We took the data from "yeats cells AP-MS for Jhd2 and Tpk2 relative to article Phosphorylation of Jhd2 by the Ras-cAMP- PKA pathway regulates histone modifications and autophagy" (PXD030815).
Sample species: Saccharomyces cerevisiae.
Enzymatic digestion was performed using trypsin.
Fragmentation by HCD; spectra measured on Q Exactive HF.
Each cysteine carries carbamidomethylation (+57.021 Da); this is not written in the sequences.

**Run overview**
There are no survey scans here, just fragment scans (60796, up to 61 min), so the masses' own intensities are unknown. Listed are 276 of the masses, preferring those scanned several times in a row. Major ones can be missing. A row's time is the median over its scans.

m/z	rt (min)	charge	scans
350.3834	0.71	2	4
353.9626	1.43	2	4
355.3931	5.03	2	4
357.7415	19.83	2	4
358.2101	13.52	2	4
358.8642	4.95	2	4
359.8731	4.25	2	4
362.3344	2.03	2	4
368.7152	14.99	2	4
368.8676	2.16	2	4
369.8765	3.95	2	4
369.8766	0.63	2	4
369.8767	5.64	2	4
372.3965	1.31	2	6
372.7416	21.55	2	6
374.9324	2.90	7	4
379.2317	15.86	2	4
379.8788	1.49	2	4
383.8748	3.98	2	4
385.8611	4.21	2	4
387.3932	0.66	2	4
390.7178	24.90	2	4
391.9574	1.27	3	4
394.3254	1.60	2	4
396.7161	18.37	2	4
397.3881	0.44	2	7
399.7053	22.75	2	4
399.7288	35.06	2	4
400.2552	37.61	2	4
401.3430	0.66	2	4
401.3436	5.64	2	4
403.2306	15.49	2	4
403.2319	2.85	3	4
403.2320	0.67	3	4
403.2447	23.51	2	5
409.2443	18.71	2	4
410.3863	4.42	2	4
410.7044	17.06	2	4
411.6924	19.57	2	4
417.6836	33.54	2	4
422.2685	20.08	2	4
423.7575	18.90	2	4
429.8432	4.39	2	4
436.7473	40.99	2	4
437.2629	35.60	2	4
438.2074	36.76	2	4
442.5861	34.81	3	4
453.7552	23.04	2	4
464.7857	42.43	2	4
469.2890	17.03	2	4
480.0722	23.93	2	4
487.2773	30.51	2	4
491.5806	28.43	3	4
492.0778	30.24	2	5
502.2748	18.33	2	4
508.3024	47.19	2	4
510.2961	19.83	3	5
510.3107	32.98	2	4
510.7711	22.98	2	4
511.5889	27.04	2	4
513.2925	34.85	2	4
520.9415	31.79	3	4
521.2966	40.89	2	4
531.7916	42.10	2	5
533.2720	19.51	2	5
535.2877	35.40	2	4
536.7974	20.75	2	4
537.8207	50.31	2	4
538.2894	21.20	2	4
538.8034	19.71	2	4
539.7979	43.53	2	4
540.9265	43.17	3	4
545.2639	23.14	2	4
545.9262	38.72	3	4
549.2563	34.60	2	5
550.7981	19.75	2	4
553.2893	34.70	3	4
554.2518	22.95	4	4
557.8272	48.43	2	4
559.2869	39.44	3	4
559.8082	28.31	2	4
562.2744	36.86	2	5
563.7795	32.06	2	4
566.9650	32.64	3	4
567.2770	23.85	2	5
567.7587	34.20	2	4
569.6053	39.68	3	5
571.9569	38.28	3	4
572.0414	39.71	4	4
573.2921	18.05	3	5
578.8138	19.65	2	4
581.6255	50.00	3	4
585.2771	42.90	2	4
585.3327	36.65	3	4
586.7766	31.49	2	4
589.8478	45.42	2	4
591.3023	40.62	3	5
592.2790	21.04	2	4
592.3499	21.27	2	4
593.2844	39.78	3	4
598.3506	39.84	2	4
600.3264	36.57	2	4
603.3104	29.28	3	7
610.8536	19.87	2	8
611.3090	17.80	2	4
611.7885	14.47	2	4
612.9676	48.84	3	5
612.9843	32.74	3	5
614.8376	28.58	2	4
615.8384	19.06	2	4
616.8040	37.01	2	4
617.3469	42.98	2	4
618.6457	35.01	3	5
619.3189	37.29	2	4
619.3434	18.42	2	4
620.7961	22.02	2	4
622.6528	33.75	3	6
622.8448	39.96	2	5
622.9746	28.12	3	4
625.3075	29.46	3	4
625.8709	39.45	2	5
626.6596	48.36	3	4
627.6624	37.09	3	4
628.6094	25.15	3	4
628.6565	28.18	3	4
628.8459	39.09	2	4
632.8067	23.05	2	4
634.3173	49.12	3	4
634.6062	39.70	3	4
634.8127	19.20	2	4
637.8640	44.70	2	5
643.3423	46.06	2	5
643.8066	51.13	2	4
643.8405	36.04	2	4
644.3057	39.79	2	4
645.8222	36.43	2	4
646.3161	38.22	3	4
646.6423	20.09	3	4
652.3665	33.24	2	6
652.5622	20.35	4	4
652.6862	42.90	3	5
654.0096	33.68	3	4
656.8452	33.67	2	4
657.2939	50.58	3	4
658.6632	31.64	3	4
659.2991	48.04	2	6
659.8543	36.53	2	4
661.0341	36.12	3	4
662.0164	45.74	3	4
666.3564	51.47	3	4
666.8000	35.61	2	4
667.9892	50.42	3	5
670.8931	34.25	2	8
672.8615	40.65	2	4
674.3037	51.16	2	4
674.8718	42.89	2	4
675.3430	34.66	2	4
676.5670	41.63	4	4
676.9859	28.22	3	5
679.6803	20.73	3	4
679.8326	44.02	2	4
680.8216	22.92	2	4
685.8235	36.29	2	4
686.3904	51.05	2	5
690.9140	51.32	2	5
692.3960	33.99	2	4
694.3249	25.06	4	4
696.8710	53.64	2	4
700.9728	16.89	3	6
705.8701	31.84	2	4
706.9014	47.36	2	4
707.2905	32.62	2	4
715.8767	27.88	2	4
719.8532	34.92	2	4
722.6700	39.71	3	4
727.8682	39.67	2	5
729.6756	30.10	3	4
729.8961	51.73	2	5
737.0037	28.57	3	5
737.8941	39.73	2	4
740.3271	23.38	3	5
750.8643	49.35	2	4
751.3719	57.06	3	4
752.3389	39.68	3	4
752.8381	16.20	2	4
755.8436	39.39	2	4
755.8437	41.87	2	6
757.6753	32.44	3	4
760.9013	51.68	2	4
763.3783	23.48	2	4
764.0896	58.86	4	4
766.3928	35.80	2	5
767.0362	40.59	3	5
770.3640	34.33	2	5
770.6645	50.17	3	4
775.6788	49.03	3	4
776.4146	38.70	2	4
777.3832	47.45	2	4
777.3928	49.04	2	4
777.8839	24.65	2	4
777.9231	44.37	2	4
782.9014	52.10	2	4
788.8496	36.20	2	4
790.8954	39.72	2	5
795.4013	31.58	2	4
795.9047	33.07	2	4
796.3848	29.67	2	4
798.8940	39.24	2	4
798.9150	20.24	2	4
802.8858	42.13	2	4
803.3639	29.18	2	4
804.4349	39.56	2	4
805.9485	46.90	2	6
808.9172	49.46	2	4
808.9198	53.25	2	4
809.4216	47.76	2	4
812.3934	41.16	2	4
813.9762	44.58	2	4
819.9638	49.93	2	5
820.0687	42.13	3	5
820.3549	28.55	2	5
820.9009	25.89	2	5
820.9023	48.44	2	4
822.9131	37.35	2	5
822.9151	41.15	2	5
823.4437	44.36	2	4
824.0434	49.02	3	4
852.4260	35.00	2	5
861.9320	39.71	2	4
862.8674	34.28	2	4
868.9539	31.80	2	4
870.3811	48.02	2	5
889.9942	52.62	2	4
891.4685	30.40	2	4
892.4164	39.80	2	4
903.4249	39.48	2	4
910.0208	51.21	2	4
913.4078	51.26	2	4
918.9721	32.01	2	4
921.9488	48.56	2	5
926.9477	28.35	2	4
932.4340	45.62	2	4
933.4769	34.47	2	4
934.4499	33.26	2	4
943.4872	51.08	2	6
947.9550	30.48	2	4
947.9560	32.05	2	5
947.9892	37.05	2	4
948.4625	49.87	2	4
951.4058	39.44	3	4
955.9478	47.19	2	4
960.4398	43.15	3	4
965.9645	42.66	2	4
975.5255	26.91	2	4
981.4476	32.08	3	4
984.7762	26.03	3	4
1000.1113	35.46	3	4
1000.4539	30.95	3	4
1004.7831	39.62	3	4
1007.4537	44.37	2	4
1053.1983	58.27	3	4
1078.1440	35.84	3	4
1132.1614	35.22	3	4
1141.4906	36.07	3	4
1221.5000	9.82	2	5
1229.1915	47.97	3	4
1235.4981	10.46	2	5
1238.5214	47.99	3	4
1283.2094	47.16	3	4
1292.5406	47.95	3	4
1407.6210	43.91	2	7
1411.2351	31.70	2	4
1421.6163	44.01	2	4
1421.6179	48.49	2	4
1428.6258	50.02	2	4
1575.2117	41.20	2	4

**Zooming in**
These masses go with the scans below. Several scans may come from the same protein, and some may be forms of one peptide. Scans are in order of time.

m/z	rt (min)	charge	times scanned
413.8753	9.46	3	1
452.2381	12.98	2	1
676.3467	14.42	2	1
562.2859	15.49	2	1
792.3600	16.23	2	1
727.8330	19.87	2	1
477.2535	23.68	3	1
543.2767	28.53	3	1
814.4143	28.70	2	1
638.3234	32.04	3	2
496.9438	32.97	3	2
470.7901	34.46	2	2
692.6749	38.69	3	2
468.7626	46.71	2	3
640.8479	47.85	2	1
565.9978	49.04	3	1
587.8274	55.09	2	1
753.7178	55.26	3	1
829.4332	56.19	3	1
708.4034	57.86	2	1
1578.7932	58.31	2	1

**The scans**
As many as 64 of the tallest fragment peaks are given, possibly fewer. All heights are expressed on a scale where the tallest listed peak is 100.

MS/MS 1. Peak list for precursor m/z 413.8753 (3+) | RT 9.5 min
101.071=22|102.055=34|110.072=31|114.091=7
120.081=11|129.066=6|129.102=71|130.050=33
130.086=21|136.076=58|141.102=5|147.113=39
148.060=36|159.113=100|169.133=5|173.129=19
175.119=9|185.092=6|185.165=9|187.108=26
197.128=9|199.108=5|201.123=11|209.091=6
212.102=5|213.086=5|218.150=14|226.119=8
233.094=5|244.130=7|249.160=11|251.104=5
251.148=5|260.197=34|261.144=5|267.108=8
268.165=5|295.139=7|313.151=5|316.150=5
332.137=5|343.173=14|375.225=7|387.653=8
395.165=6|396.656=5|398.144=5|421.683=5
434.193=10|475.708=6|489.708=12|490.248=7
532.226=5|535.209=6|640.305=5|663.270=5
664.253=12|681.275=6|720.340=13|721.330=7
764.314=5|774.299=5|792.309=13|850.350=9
Shortlist:
1) LYDKTEN(+0.98)DIK	confident, 98%
Assignments:
* 147.113 = y1 +K
* 260.197 = y2 +I
* 375.225 = y3 +D
* 490.248 = y4 +N(+0.98)
* 720.340 = y6 +TE
* 129.102 = y1-H2O
* 130.086 = y1-NH3
* 249.160 = a2
* 102.055 = E immonium
* 136.076 = Y immonium

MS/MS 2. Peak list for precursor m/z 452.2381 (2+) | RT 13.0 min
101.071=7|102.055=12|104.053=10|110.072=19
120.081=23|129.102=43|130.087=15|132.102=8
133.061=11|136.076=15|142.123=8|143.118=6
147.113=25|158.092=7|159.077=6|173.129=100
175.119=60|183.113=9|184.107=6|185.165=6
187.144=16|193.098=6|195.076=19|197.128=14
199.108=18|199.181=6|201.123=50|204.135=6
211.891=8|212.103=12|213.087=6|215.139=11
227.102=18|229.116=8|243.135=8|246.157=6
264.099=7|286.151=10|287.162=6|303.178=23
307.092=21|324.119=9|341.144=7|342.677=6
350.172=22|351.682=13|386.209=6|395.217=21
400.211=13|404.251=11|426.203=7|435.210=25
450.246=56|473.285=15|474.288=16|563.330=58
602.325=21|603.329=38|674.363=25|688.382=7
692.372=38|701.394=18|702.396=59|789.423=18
Shortlist:
1) NPEIFQR	confident, 99%
Assignments:
* 175.119 = y1 +R
* 303.178 = y2 +Q
* 450.246 = y3 +F
* 563.330 = y4 +I
* 692.372 = y5 +E
* 789.423 = y6 +P
* 395.217 = y6^2+
* 212.103 = b2 +NP
* 341.144 = b3 +E
* 158.092 = y1-NH3
* 286.151 = y2-NH3
* 674.363 = y5-H2O
* 386.209 = y6-H2O^2+
* 195.076 = b2-NH3
* 324.119 = b3-NH3
* 184.107 = a2
* 101.071 = Q immonium
* 102.055 = E immonium
* 120.081 = F immonium

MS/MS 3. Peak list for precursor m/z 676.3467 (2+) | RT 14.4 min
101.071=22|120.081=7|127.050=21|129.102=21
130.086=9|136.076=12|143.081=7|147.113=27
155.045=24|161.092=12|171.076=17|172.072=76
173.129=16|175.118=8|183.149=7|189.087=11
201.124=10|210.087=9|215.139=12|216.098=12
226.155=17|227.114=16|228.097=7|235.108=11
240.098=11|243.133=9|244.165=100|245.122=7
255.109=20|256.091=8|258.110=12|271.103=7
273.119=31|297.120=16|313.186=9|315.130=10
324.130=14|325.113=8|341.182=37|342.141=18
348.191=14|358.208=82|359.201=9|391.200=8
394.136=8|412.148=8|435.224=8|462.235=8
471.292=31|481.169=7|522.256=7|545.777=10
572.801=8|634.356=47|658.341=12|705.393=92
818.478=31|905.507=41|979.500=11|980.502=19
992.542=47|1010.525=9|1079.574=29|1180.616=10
Shortlist:
1) GNTSSSIAYINPK	confident, 99%
Assignments:
* 147.113 = y1 +K
* 244.165 = y2 +P
* 358.208 = y3 +N
* 471.292 = y4 +I
* 634.356 = y5 +Y
* 705.393 = y6 +A
* 818.478 = y7 +I
* 905.507 = y8 +S
* 992.542 = y9 +S
* 1079.574 = y10 +S
* 1180.616 = y11 +T
* 172.072 = b2 +GN
* 273.119 = b3 +T
* 129.102 = y1-H2O
* 130.086 = y1-NH3
* 226.155 = y2-H2O
* 341.182 = y3-NH3
* 155.045 = b2-NH3
* 255.109 = b3-H2O
* 256.091 = b3-NH3
* 342.141 = b4-H2O
* 245.122 = a3
* 161.092 = int(TS-CO)
* 171.076 = int(TS-H2O)
* 173.129 = int(SI-CO)
* 189.087 = int(TS)
* 201.124 = int(SI)
* 216.098 = int(NT)
* 235.108 = int(AY)
* 348.191 = int(IAY)
* 391.200 = int(YIN)
* 435.224 = int(SIAY)
* 462.235 = int(AYIN)
* 136.076 = Y immonium

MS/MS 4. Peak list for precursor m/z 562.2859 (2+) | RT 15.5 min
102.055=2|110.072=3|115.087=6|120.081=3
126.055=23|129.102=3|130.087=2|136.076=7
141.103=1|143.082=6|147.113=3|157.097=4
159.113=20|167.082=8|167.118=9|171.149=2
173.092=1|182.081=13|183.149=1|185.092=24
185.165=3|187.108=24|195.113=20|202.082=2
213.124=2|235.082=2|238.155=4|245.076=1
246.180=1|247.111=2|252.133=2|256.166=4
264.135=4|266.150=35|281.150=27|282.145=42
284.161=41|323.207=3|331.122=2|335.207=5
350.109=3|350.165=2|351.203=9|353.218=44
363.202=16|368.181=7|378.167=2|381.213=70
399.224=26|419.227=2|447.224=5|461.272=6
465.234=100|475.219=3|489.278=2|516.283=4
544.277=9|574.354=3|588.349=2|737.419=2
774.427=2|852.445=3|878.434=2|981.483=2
Shortlist:
1) AAEDYIGSAVK	fairly confident, 90%
Assignments:
* 147.113 = y1 +K
* 246.180 = y2 +V
* 461.272 = y5 +GSA
* 574.354 = y6 +I
* 737.419 = y7 +Y
* 852.445 = y8 +D
* 981.483 = y9 +E
* 143.082 = b2 +AA
* 129.102 = y1-H2O
* 130.087 = y1-NH3
* 115.087 = a2
* 102.055 = E immonium
* 136.076 = Y immonium

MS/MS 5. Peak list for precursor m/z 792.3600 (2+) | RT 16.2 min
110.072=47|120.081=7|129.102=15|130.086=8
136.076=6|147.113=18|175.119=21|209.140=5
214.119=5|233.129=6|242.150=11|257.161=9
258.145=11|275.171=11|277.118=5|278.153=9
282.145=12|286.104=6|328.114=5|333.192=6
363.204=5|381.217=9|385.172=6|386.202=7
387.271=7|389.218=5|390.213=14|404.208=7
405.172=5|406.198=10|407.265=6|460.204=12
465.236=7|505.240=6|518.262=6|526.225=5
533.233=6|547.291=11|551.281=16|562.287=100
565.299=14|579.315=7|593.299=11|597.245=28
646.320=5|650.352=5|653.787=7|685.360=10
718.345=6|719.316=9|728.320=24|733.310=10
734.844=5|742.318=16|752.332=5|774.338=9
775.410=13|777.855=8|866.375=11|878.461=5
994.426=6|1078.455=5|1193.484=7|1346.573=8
Shortlist:
1) DDRDHINPDDLMK	confident, 99%
Assignments:
* 147.113 = y1 +K
* 278.153 = y2 +M
* 718.345 = y6
* 734.844 = y12^2+
* 752.332 = b6
* 866.375 = b7 +N
* 1078.455 = b9 +PD
* 1193.484 = b10 +D
* 597.245 = b10^2+
* 653.787 = b11^2+ +L
* 129.102 = y1-H2O
* 130.086 = y1-NH3
* 328.114 = int(PDD)
* 110.072 = H immonium

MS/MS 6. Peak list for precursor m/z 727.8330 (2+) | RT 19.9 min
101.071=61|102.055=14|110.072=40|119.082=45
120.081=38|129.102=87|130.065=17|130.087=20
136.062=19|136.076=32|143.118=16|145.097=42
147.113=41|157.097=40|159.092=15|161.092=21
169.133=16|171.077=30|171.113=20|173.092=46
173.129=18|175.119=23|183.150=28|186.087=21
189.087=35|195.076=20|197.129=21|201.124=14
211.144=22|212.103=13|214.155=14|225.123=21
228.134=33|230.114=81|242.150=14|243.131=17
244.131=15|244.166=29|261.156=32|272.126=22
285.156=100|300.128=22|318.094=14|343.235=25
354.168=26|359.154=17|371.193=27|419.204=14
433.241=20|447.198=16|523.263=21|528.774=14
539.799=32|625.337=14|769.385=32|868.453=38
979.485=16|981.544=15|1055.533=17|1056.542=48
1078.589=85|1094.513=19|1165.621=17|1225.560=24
Shortlist:
1) TQMDGFDNLGQTK	fairly confident, 90%
Assignments:
* 147.113 = y1 +K
* 433.241 = y4 +GQT
* 979.485 = y9
* 1094.513 = y10 +D
* 1225.560 = y11 +M
* 230.114 = b2 +TQ
* 129.102 = y1-H2O
* 130.087 = y1-NH3
* 212.103 = b2-H2O
* 101.071 = Q immonium
* 120.081 = F immonium

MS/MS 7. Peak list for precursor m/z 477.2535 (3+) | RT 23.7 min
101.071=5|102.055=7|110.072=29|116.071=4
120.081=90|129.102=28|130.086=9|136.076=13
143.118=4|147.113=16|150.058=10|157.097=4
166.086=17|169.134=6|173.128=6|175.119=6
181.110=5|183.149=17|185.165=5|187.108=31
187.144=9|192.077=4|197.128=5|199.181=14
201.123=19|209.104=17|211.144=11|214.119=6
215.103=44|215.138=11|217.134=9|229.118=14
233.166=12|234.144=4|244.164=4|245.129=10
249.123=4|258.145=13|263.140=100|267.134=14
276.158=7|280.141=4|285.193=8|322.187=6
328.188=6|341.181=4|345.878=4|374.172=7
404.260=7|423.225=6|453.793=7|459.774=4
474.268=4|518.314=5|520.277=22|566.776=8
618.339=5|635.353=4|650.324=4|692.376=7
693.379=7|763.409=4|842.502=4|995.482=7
Shortlist:
1) LLAHAEQFPFEK	confident, 99%
Assignments:
* 147.113 = y1 +K
* 276.158 = y2 +E
* 423.225 = y3 +F
* 520.277 = y4 +P
* 995.482 = y8
* 566.776 = y9^2+ +H
* 635.353 = b6
* 763.409 = b7 +Q
* 129.102 = y1-H2O
* 130.086 = y1-NH3
* 258.145 = y2-H2O
* 650.324 = y5-NH3
* 199.181 = a2
* 280.141 = int(AHA)
* 322.187 = int(LAH)
* 374.172 = int(PFE)
* 101.071 = Q immonium
* 102.055 = E immonium
* 110.072 = H immonium
* 120.081 = F immonium

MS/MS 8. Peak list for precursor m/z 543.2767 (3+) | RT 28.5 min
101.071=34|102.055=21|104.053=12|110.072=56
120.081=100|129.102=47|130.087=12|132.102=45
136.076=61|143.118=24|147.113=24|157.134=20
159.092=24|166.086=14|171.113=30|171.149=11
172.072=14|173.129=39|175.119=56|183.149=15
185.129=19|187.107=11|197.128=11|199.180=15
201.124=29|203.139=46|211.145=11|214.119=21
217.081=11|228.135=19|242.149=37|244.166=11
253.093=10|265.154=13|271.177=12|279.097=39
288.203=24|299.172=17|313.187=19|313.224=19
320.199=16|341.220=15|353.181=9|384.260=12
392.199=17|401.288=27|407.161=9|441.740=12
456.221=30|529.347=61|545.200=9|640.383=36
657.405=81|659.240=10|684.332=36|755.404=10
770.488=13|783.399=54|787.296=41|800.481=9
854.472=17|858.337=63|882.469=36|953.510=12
Shortlist:
1) DEYHGGQALQQLIR	confident, 99%
Assignments:
* 175.119 = y1 +R
* 288.203 = y2 +I
* 401.288 = y3 +L
* 529.347 = y4 +Q
* 657.405 = y5 +Q
* 770.488 = y6 +L
* 545.200 = b4
* 659.240 = b6 +GG
* 787.296 = b7 +Q
* 858.337 = b8 +A
* 271.177 = y2-NH3
* 384.260 = y3-NH3
* 640.383 = y5-NH3
* 217.081 = a2
* 313.187 = int(QAL)
* 101.071 = Q immonium
* 102.055 = E immonium
* 110.072 = H immonium
* 136.076 = Y immonium

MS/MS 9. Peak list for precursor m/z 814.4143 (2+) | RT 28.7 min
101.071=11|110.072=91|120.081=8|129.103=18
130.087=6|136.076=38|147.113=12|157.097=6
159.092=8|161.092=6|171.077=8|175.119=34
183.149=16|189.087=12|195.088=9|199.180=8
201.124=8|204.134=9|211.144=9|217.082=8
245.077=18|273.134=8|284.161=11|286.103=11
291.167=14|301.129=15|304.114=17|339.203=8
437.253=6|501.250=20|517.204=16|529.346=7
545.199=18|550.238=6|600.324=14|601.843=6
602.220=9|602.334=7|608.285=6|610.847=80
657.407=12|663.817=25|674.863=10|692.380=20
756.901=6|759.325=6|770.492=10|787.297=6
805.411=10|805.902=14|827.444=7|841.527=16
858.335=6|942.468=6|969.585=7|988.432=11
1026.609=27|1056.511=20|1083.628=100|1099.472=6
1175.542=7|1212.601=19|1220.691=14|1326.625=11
The same neutral mass as scan 8, at another charge and at about the same time. The peaks in common include that scan's b4, b7, b8, y1, y4, y5 and y6.
Shortlist:
1) DEYHGGQALQQLIR	confident, 99%
Assignments:
* 175.119 = y1 +R
* 529.346 = y4 +QLI
* 657.407 = y5 +Q
* 770.492 = y6 +L
* 841.527 = y7 +A
* 969.585 = y8 +Q
* 1026.609 = y9 +G
* 1083.628 = y10 +G
* 1220.691 = y11 +H
* 610.847 = y11^2+
* 692.380 = y12^2+ +Y
* 756.901 = y13^2+ +E
* 245.077 = b2 +DE
* 545.199 = b4 +YH
* 602.220 = b5 +G
* 787.297 = b7 +GQ
* 858.335 = b8 +A
* 1099.472 = b10 +LQ
* 602.334 = y11-NH3^2+
* 217.082 = a2
* 517.204 = a4
* 805.411 = precursor-H2O^2+
* 805.902 = precursor-NH3^2+
* 195.088 = int(HG)
* 273.134 = int(YH-CO)
* 301.129 = int(YH)
* 101.071 = Q immonium
* 110.072 = H immonium
* 136.076 = Y immonium

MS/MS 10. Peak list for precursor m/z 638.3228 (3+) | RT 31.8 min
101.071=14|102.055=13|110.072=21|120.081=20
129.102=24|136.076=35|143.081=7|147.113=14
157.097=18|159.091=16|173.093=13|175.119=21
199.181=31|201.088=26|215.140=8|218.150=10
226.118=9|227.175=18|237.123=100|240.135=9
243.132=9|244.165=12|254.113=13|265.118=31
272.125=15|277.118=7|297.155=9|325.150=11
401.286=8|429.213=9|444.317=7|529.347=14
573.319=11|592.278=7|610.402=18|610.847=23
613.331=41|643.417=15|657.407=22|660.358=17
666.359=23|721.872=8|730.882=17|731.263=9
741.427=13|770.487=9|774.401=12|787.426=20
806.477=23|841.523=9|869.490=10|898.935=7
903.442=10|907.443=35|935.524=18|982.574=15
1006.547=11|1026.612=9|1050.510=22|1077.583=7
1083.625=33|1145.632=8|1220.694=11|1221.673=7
Compared with scan 9, this peptide measures about 285.13 Da heavier. The peaks in common include that scan's y4, y5, y6, y7, y9, y10, y11 and y11^2+.
Shortlist:
1) VGEDEYHGGQALQQLIR	confident, 99%
Assignments:
* 175.119 = y1 +R
* 401.286 = y3 +LI
* 529.347 = y4 +Q
* 657.407 = y5 +Q
* 770.487 = y6 +L
* 841.523 = y7 +A
* 1026.612 = y9 +GQ
* 1083.625 = y10 +G
* 1220.694 = y11 +H
* 610.847 = y11^2+
* 907.443 = y16^2+
* 157.097 = b2 +VG
* 898.935 = y16-NH3^2+
* 129.102 = a2
* 101.071 = Q immonium
* 102.055 = E immonium
* 110.072 = H immonium
* 136.076 = Y immonium

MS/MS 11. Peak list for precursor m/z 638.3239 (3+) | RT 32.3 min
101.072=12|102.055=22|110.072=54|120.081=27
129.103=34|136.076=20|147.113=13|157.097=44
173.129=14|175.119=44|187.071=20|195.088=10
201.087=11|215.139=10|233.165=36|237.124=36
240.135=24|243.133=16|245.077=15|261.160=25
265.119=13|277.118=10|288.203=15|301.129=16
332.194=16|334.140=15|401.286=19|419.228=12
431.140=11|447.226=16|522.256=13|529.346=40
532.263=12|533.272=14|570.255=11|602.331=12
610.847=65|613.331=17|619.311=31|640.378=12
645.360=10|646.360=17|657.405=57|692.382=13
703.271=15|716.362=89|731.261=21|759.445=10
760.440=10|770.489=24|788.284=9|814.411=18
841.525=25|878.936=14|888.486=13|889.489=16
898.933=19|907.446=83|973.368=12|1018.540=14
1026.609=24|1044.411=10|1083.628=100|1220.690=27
The same precursor as scan 10 and at about the same time. Shared peaks include that scan's y5, y6, y7, y9, y10, y11, y11^2+ and y16^2+.
Shortlist:
1) VGEDEYHGGQALQQLIR	confident, 99%
Assignments:
* 175.119 = y1 +R
* 288.203 = y2 +I
* 401.286 = y3 +L
* 529.346 = y4 +Q
* 657.405 = y5 +Q
* 770.489 = y6 +L
* 841.525 = y7 +A
* 1026.609 = y9 +GQ
* 1083.628 = y10 +G
* 1220.690 = y11 +H
* 610.847 = y11^2+
* 692.382 = y12^2+ +Y
* 814.411 = y14^2+ +DE
* 878.936 = y15^2+ +E
* 907.446 = y16^2+ +G
* 157.097 = b2 +VG
* 640.378 = y5-NH3
* 602.331 = y11-NH3^2+
* 898.933 = y16-NH3^2+
* 129.103 = a2
* 187.071 = int(GE)
* 195.088 = int(HG)
* 245.077 = int(ED)
* 301.129 = int(YH)
* 431.140 = int(GEDE)
* 101.072 = Q immonium
* 102.055 = E immonium
* 110.072 = H immonium
* 136.076 = Y immonium

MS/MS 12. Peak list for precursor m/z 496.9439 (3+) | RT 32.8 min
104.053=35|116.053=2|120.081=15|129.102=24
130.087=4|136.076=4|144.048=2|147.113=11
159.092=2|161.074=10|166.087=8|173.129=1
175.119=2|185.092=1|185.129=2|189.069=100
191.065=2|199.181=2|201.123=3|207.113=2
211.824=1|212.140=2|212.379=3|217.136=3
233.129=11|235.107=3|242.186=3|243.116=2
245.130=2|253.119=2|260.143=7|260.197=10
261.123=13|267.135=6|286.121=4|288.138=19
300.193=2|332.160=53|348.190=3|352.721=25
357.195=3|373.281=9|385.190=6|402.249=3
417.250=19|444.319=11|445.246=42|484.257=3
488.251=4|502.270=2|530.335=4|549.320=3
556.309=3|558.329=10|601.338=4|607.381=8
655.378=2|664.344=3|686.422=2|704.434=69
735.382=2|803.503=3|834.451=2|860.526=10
Shortlist:
1) KDVNVVVADFGGIR	leaning, 75%
2) anything else	doubtful, 25%
Assignments:
* 175.119 = y1 +R
* 402.249 = y4 +GGI
* 549.320 = y5 +F
* 664.344 = y6 +D
* 735.382 = y7 +A
* 834.451 = y8 +V
* 556.309 = b5
* 655.378 = b6 +V
* 120.081 = F immonium

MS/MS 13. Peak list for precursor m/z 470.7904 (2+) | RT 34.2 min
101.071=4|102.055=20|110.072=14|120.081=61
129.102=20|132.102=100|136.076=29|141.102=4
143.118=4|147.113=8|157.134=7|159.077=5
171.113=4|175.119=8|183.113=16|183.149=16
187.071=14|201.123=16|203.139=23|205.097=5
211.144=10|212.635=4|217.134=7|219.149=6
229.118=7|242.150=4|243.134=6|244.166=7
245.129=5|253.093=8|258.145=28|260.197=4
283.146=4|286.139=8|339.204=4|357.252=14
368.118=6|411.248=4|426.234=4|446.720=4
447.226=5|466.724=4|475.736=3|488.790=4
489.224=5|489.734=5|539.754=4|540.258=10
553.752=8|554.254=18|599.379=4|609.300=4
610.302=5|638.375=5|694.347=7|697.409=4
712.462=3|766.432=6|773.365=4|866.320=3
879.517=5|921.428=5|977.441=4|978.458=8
Shortlist:
1) EVIELPLK	fairly confident, 90%
Assignments:
* 147.113 = y1 +K
* 260.197 = y2 +L
* 357.252 = y3 +P
* 599.379 = y5 +EL
* 712.462 = y6 +I
* 229.118 = b2 +EV
* 129.102 = y1-H2O
* 102.055 = a1
* 201.123 = a2

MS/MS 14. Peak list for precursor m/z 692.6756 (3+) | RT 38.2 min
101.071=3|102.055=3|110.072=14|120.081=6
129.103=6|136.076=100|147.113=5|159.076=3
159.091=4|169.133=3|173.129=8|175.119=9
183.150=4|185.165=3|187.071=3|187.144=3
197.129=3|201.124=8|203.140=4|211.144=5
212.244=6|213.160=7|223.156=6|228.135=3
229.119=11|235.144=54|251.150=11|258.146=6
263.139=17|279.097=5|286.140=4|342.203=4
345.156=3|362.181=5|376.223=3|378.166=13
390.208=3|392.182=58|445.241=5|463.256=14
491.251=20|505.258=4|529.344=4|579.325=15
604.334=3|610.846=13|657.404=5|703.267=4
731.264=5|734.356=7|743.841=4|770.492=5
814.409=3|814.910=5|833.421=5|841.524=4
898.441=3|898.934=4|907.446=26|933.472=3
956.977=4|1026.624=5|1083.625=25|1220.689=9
Against scan 11, this peptide measures about 163.06 Da heavier. The peaks in common include that scan's y5, y6, y7, y10, y11, y11^2+, y14^2+ and y16^2+.
Shortlist:
1) YVGEDEYHGGQALQQLIR	confident, 99%
Assignments:
* 175.119 = y1 +R
* 529.344 = y4 +QLI
* 657.404 = y5 +Q
* 770.492 = y6 +L
* 841.524 = y7 +A
* 1083.625 = y10 +GGQ
* 1220.689 = y11 +H
* 610.846 = y11^2+
* 814.409 = y14^2+ +DEY
* 907.446 = y16^2+ +GE
* 956.977 = y17^2+ +V
* 263.139 = b2 +YV
* 898.441 = y16-H2O^2+
* 898.934 = y16-NH3^2+
* 235.144 = a2
* 159.076 = int(GE-CO)
* 187.071 = int(GE)
* 286.140 = int(VGE)
* 101.071 = Q immonium
* 102.055 = E immonium
* 110.072 = H immonium
* 136.076 = Y immonium
* 814.910 = y14^2+ isotope

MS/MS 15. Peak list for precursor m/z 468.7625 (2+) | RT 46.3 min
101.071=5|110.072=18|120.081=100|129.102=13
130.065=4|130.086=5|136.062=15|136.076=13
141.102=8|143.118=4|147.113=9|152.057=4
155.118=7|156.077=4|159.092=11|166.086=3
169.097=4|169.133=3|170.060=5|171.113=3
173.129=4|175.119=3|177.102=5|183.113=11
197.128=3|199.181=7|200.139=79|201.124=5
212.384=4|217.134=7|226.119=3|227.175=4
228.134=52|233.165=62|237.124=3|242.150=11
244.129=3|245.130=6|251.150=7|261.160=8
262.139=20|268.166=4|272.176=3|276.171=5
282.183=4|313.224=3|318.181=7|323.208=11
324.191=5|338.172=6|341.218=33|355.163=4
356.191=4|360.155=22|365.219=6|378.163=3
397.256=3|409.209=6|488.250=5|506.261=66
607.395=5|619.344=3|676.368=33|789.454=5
Shortlist:
1) FIGLPFDK	confident, 99%
Assignments:
* 147.113 = y1 +K
* 262.139 = y2 +D
* 409.209 = y3 +F
* 506.261 = y4 +P
* 619.344 = y5 +L
* 676.368 = y6 +G
* 789.454 = y7 +I
* 261.160 = b2 +FI
* 318.181 = b3 +G
* 129.102 = y1-H2O
* 130.086 = y1-NH3
* 244.129 = y2-H2O
* 488.250 = y4-H2O
* 233.165 = a2
* 143.118 = int(IG-CO)
* 171.113 = int(IG)
* 217.134 = int(PF-CO)
* 245.130 = int(PF)
* 268.166 = int(GLP)
* 360.155 = int(PFD)
* 120.081 = F immonium

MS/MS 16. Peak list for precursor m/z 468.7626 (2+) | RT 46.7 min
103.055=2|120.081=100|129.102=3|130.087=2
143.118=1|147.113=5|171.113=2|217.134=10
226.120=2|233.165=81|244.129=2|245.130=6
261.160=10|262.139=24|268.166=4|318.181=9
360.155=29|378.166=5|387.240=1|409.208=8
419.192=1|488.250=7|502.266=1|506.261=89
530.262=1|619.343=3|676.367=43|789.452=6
Same precursor as scan 15 and at about the same time. Shared peaks include scan 15's b3, y1, y2, y3, y4, y5, y6 and y7.
Shortlist:
1) FIGLPFDK	confident, 99%
Assignments:
* 147.113 = y1 +K
* 262.139 = y2 +D
* 409.208 = y3 +F
* 506.261 = y4 +P
* 619.343 = y5 +L
* 676.367 = y6 +G
* 789.452 = y7 +I
* 261.160 = b2 +FI
* 318.181 = b3 +G
* 129.102 = y1-H2O
* 130.087 = y1-NH3
* 244.129 = y2-H2O
* 488.250 = y4-H2O
* 233.165 = a2
* 143.118 = int(IG-CO)
* 171.113 = int(IG)
* 217.134 = int(PF-CO)
* 245.130 = int(PF)
* 268.166 = int(GLP)
* 360.155 = int(PFD)
* 120.081 = F immonium

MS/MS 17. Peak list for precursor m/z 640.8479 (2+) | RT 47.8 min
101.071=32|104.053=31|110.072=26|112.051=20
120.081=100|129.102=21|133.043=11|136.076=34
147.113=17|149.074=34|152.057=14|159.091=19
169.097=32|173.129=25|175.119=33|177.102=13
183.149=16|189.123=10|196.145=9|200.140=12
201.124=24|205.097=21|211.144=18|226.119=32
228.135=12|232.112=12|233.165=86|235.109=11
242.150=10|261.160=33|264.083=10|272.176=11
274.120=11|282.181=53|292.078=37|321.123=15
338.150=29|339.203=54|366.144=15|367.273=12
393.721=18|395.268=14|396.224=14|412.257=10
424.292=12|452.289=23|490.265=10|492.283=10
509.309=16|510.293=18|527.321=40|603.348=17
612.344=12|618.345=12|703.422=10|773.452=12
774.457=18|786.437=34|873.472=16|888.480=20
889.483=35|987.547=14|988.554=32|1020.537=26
Shortlist:
1) FIFSPASGIVDK	leaning, 80%
2) anything else	doubtful, 20%
Assignments:
* 147.113 = y1 +K
* 618.345 = y6
* 786.437 = y8 +PA
* 393.721 = y8^2+
* 873.472 = y9 +S
* 1020.537 = y10 +F
* 261.160 = b2 +FI
* 129.102 = y1-H2O
* 233.165 = a2
* 120.081 = F immonium

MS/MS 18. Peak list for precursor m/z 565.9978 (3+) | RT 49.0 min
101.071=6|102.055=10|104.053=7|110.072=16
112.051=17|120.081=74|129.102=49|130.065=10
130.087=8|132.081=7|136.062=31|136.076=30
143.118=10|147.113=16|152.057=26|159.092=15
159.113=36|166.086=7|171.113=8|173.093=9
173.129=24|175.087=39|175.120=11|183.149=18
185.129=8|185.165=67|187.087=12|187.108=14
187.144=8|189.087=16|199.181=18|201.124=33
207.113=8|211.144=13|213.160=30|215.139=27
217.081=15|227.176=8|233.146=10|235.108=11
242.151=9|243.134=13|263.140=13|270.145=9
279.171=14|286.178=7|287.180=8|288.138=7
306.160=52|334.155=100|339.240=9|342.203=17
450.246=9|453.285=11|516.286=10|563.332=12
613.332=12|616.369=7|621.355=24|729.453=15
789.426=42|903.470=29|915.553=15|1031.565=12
Against scan 2, the neutral mass is about 792.51 Da heavier. The peaks in common include scan 2's y1, y3, y4 and y6.
Shortlist:
1) VIELPLKNPEIFQR	confident, 99%
Assignments:
* 175.120 = y1 +R
* 450.246 = y3 +FQ
* 563.332 = y4 +I
* 789.426 = y6 +PE
* 903.470 = y7 +N
* 1031.565 = y8 +K
* 516.286 = y8^2+
* 621.355 = y10^2+ +PL
* 213.160 = b2 +VI
* 342.203 = b3 +E
* 185.165 = a2
* 339.240 = int(PLK)
* 453.285 = int(PLKN)
* 101.071 = Q immonium
* 102.055 = E immonium
* 120.081 = F immonium

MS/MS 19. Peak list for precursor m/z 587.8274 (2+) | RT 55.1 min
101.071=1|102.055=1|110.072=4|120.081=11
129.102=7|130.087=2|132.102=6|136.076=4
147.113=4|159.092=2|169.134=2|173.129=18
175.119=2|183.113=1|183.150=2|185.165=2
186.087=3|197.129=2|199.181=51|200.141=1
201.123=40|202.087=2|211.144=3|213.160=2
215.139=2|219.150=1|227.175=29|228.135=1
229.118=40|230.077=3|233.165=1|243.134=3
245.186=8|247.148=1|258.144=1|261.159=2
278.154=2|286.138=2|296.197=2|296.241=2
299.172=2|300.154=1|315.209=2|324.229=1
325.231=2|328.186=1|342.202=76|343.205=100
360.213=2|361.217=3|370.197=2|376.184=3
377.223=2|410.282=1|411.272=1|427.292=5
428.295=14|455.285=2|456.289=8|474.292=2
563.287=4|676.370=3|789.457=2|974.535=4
Shortlist:
1) SIGQLIGEVMK	confident, 99%
Assignments:
* 147.113 = y1 +K
* 278.154 = y2 +M
* 377.223 = y3 +V
* 563.287 = y5 +GE
* 676.370 = y6 +I
* 789.457 = y7 +L
* 974.535 = y9 +GQ
* 201.123 = b2 +SI
* 258.144 = b3 +G
* 129.102 = y1-H2O
* 130.087 = y1-NH3
* 183.113 = b2-H2O
* 173.129 = a2
* 101.071 = Q immonium
* 102.055 = E immonium

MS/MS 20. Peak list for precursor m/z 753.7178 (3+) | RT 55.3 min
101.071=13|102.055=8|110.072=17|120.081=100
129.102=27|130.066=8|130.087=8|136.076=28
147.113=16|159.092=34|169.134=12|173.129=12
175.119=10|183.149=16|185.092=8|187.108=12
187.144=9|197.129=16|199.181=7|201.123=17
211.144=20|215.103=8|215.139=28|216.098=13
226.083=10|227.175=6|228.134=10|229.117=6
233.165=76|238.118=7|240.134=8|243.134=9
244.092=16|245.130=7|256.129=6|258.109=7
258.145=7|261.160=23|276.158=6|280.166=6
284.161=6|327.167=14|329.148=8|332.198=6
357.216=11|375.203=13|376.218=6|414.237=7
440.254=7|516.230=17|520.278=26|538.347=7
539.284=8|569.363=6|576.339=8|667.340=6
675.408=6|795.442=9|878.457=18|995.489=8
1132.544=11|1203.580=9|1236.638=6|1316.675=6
Against scan 7, this peptide measures about 829.39 Da heavier. The peaks in common include that scan's y1, y2, y4 and y8.
Shortlist:
1) FINEPSAALLAHAEQFPFEK	confident, 99%
Assignments:
* 147.113 = y1 +K
* 276.158 = y2 +E
* 520.278 = y4 +PF
* 667.340 = y5 +F
* 995.489 = y8 +AEQ
* 1132.544 = y9 +H
* 1203.580 = y10 +A
* 1316.675 = y11 +L
* 878.457 = y16^2+
* 261.160 = b2 +FI
* 375.203 = b3 +N
* 129.102 = y1-H2O
* 130.087 = y1-NH3
* 258.145 = y2-H2O
* 233.165 = a2
* 185.092 = int(PS)
* 199.181 = int(LL-CO)
* 216.098 = int(NE-CO)
* 226.083 = int(NE-H2O)
* 227.175 = int(LL)
* 228.134 = int(IN)
* 238.118 = int(PSA-H2O)
* 244.092 = int(NE)
* 245.130 = int(FP)
* 256.129 = int(PSA)
* 258.109 = int(EQ)
* 327.167 = int(PSAA)
* 329.148 = int(AEQ)
* 440.254 = int(PSAAL)
* 101.071 = Q immonium
* 102.055 = E immonium
* 110.072 = H immonium
* 120.081 = F immonium

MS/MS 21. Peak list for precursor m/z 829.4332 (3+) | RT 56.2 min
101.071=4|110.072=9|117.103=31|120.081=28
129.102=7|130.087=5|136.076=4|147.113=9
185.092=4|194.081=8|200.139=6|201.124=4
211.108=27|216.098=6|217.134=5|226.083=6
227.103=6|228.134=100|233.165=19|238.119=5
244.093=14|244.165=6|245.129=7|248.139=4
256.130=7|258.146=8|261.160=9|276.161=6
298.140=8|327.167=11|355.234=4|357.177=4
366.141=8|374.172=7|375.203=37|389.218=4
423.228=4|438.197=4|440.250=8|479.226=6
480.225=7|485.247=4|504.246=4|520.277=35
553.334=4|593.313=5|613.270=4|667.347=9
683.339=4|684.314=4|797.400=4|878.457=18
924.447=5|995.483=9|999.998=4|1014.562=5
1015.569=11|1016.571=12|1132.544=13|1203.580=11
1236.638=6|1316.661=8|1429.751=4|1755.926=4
Relative to scan 20, this peptide measures about 227.15 Da heavier. The peaks in common include scan 20's y1, y4, y5, y8, y9, y10, y11 and y16^2+.
Shortlist:
1) VQFINEPSAALLAHAEQFPFEK	fairly confident, 90%
Assignments:
* 147.113 = y1 +K
* 423.228 = y3 +FE
* 520.277 = y4 +P
* 667.347 = y5 +F
* 924.447 = y7 +EQ
* 995.483 = y8 +A
* 1132.544 = y9 +H
* 1203.580 = y10 +A
* 1316.661 = y11 +L
* 1429.751 = y12 +L
* 878.457 = y16^2+
* 999.998 = y18^2+ +NE
* 228.134 = b2 +VQ
* 375.203 = b3 +F
* 129.102 = y1-H2O
* 130.087 = y1-NH3
* 258.146 = y2-H2O
* 211.108 = b2-NH3
* 200.139 = a2
* 185.092 = int(PS)
* 216.098 = int(NE-CO)
* 217.134 = int(FP-CO)
* 226.083 = int(NE-H2O)
* 227.103 = int(EP)
* 233.165 = int(FI-CO)
* 238.119 = int(PSA-H2O)
* 244.093 = int(NE)
* 245.129 = int(FP)
* 256.130 = int(PSA)
* 261.160 = int(FI)
* 327.167 = int(PSAA)
* 357.177 = int(INE)
* 374.172 = int(PFE)
* 389.218 = int(QFI)
* 440.250 = int(PSAAL)
* 504.246 = int(FINE)
* 553.334 = int(PSAALL)
* 101.071 = Q immonium
* 110.072 = H immonium
* 120.081 = F immonium

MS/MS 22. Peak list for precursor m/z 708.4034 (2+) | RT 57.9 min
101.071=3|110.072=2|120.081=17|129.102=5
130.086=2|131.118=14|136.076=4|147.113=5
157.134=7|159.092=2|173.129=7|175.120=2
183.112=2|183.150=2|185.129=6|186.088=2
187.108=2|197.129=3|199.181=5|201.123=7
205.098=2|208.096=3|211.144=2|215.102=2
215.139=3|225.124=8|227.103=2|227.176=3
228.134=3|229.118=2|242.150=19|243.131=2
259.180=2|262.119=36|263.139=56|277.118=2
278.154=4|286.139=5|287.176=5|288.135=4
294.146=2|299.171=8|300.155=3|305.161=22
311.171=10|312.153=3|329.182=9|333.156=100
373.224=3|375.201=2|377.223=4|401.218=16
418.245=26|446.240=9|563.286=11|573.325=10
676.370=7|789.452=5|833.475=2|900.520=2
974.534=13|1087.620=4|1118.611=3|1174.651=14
Against scan 19, this peptide measures about 241.15 Da heavier. Recurring here: scan 19's y1, y2, y3, y5, y6, y7 and y9.
Shortlist:
1) LQSIGQLIGEVMK	confident, 99%
Assignments:
* 147.113 = y1 +K
* 278.154 = y2 +M
* 377.223 = y3 +V
* 563.286 = y5 +GE
* 676.370 = y6 +I
* 789.452 = y7 +L
* 974.534 = y9 +GQ
* 1087.620 = y10 +I
* 1174.651 = y11 +S
* 242.150 = b2 +LQ
* 329.182 = b3 +S
* 129.102 = y1-H2O
* 130.086 = y1-NH3
* 225.124 = b2-NH3
* 311.171 = b3-H2O
* 312.153 = b3-NH3
* 286.139 = int(GEV)
* 299.171 = int(IGQ)
* 300.155 = int(IGE)
* 101.071 = Q immonium

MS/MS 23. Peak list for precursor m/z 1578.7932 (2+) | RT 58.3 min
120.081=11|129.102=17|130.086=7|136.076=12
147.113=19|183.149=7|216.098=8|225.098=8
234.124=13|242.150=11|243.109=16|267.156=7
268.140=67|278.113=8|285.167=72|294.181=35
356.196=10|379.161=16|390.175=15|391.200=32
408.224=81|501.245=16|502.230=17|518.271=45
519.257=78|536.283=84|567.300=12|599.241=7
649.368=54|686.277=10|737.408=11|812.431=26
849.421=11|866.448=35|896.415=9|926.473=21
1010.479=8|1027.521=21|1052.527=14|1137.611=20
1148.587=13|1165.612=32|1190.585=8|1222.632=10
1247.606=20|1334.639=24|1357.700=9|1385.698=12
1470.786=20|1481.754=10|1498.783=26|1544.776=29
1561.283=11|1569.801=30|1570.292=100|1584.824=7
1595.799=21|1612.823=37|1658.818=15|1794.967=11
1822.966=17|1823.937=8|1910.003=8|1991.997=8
Shortlist:
1) QRPGQGLEWIGYINPGNGYINYNEKFK isolated at M+1	fairly confident, 90%
Assignments:
* 147.113 = y1 +K
* 294.181 = y2 +F
* 285.167 = b2 +QR
* 567.300 = b5 +PGQ
* 737.408 = b7 +GL
* 866.448 = b8 +E
* 1052.527 = b9 +W
* 1165.612 = b10 +I
* 1222.632 = b11 +G
* 1385.698 = b12 +Y
* 1498.783 = b13 +I
* 1612.823 = b14 +N
* 129.102 = y1-H2O
* 130.086 = y1-NH3
* 267.156 = b2-H2O
* 268.140 = b2-NH3
* 849.421 = b8-NH3
* 1148.587 = b10-NH3
* 1481.754 = b13-NH3
* 1595.799 = b14-NH3
* 1137.611 = a10
* 1357.700 = a12
* 1470.786 = a13
* 1584.824 = a14
* 243.109 = int(GQG)
* 356.196 = int(GQGL)
* 391.200 = int(YIN)
* 519.257 = int(NEKF)
* 120.081 = F immonium
* 136.076 = Y immonium

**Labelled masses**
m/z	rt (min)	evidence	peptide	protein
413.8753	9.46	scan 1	LYDKTEN(+0.98)DIK	RPT4
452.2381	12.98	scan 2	NPEIFQR	RPT4
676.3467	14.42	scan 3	GNTSSSIAYINPK	SSZ1
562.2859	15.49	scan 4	AAEDYIGSAVK	SSZ1
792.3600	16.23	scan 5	DDRDHINPDDLMK	RPT4
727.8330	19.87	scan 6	TQMDGFDNLGQTK	RPT4
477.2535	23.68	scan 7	LLAHAEQFPFEK	SSZ1
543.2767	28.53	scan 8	DEYHGGQALQQLIR	SSZ1
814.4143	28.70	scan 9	DEYHGGQALQQLIR	SSZ1
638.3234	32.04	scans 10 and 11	VGEDEYHGGQALQQLIR	SSZ1
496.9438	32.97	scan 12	KDVNVVVADFGGIR (uncertain)	SSZ1, if the peptide is right
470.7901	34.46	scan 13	EVIELPLK	RPT4
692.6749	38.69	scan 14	YVGEDEYHGGQALQQLIR	SSZ1
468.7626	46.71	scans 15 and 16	FIGLPFDK	SSZ1
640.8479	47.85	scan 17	FIFSPASGIVDK (uncertain)	RPT4, if the peptide is right
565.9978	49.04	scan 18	VIELPLKNPEIFQR	RPT4
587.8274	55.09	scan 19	SIGQLIGEVMK	RPT4
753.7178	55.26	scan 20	FINEPSAALLAHAEQFPFEK	SSZ1
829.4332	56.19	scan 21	VQFINEPSAALLAHAEQFPFEK	SSZ1
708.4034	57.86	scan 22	LQSIGQLIGEVMK	RPT4
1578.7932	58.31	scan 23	QRPGQGLEWIGYINPGNGYINYNEKFK isolated at M+1	-

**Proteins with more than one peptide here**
- Scans 1, 2, 5, 6, 13, 18, 19 and 22: 8 peptides of 26S proteasome subunit RPT4 (RPT4, P53549). These scans cover residues 87-96, 98-110, 195-209, 310-322 and 405-417 of its 437 residues. Scan 17 may belong here too.
- Scans 3, 4, 7, 8, 9, 10, 11, 14, 15, 16, 20 and 21: 9 peptides of Ribosome-associated complex subunit SSZ1 (SSZ1, P38788). These scans cover residues 11-23, 44-61, 73-80, 129-139 and 169-190 of its 538 residues. Scan 12 may belong here too.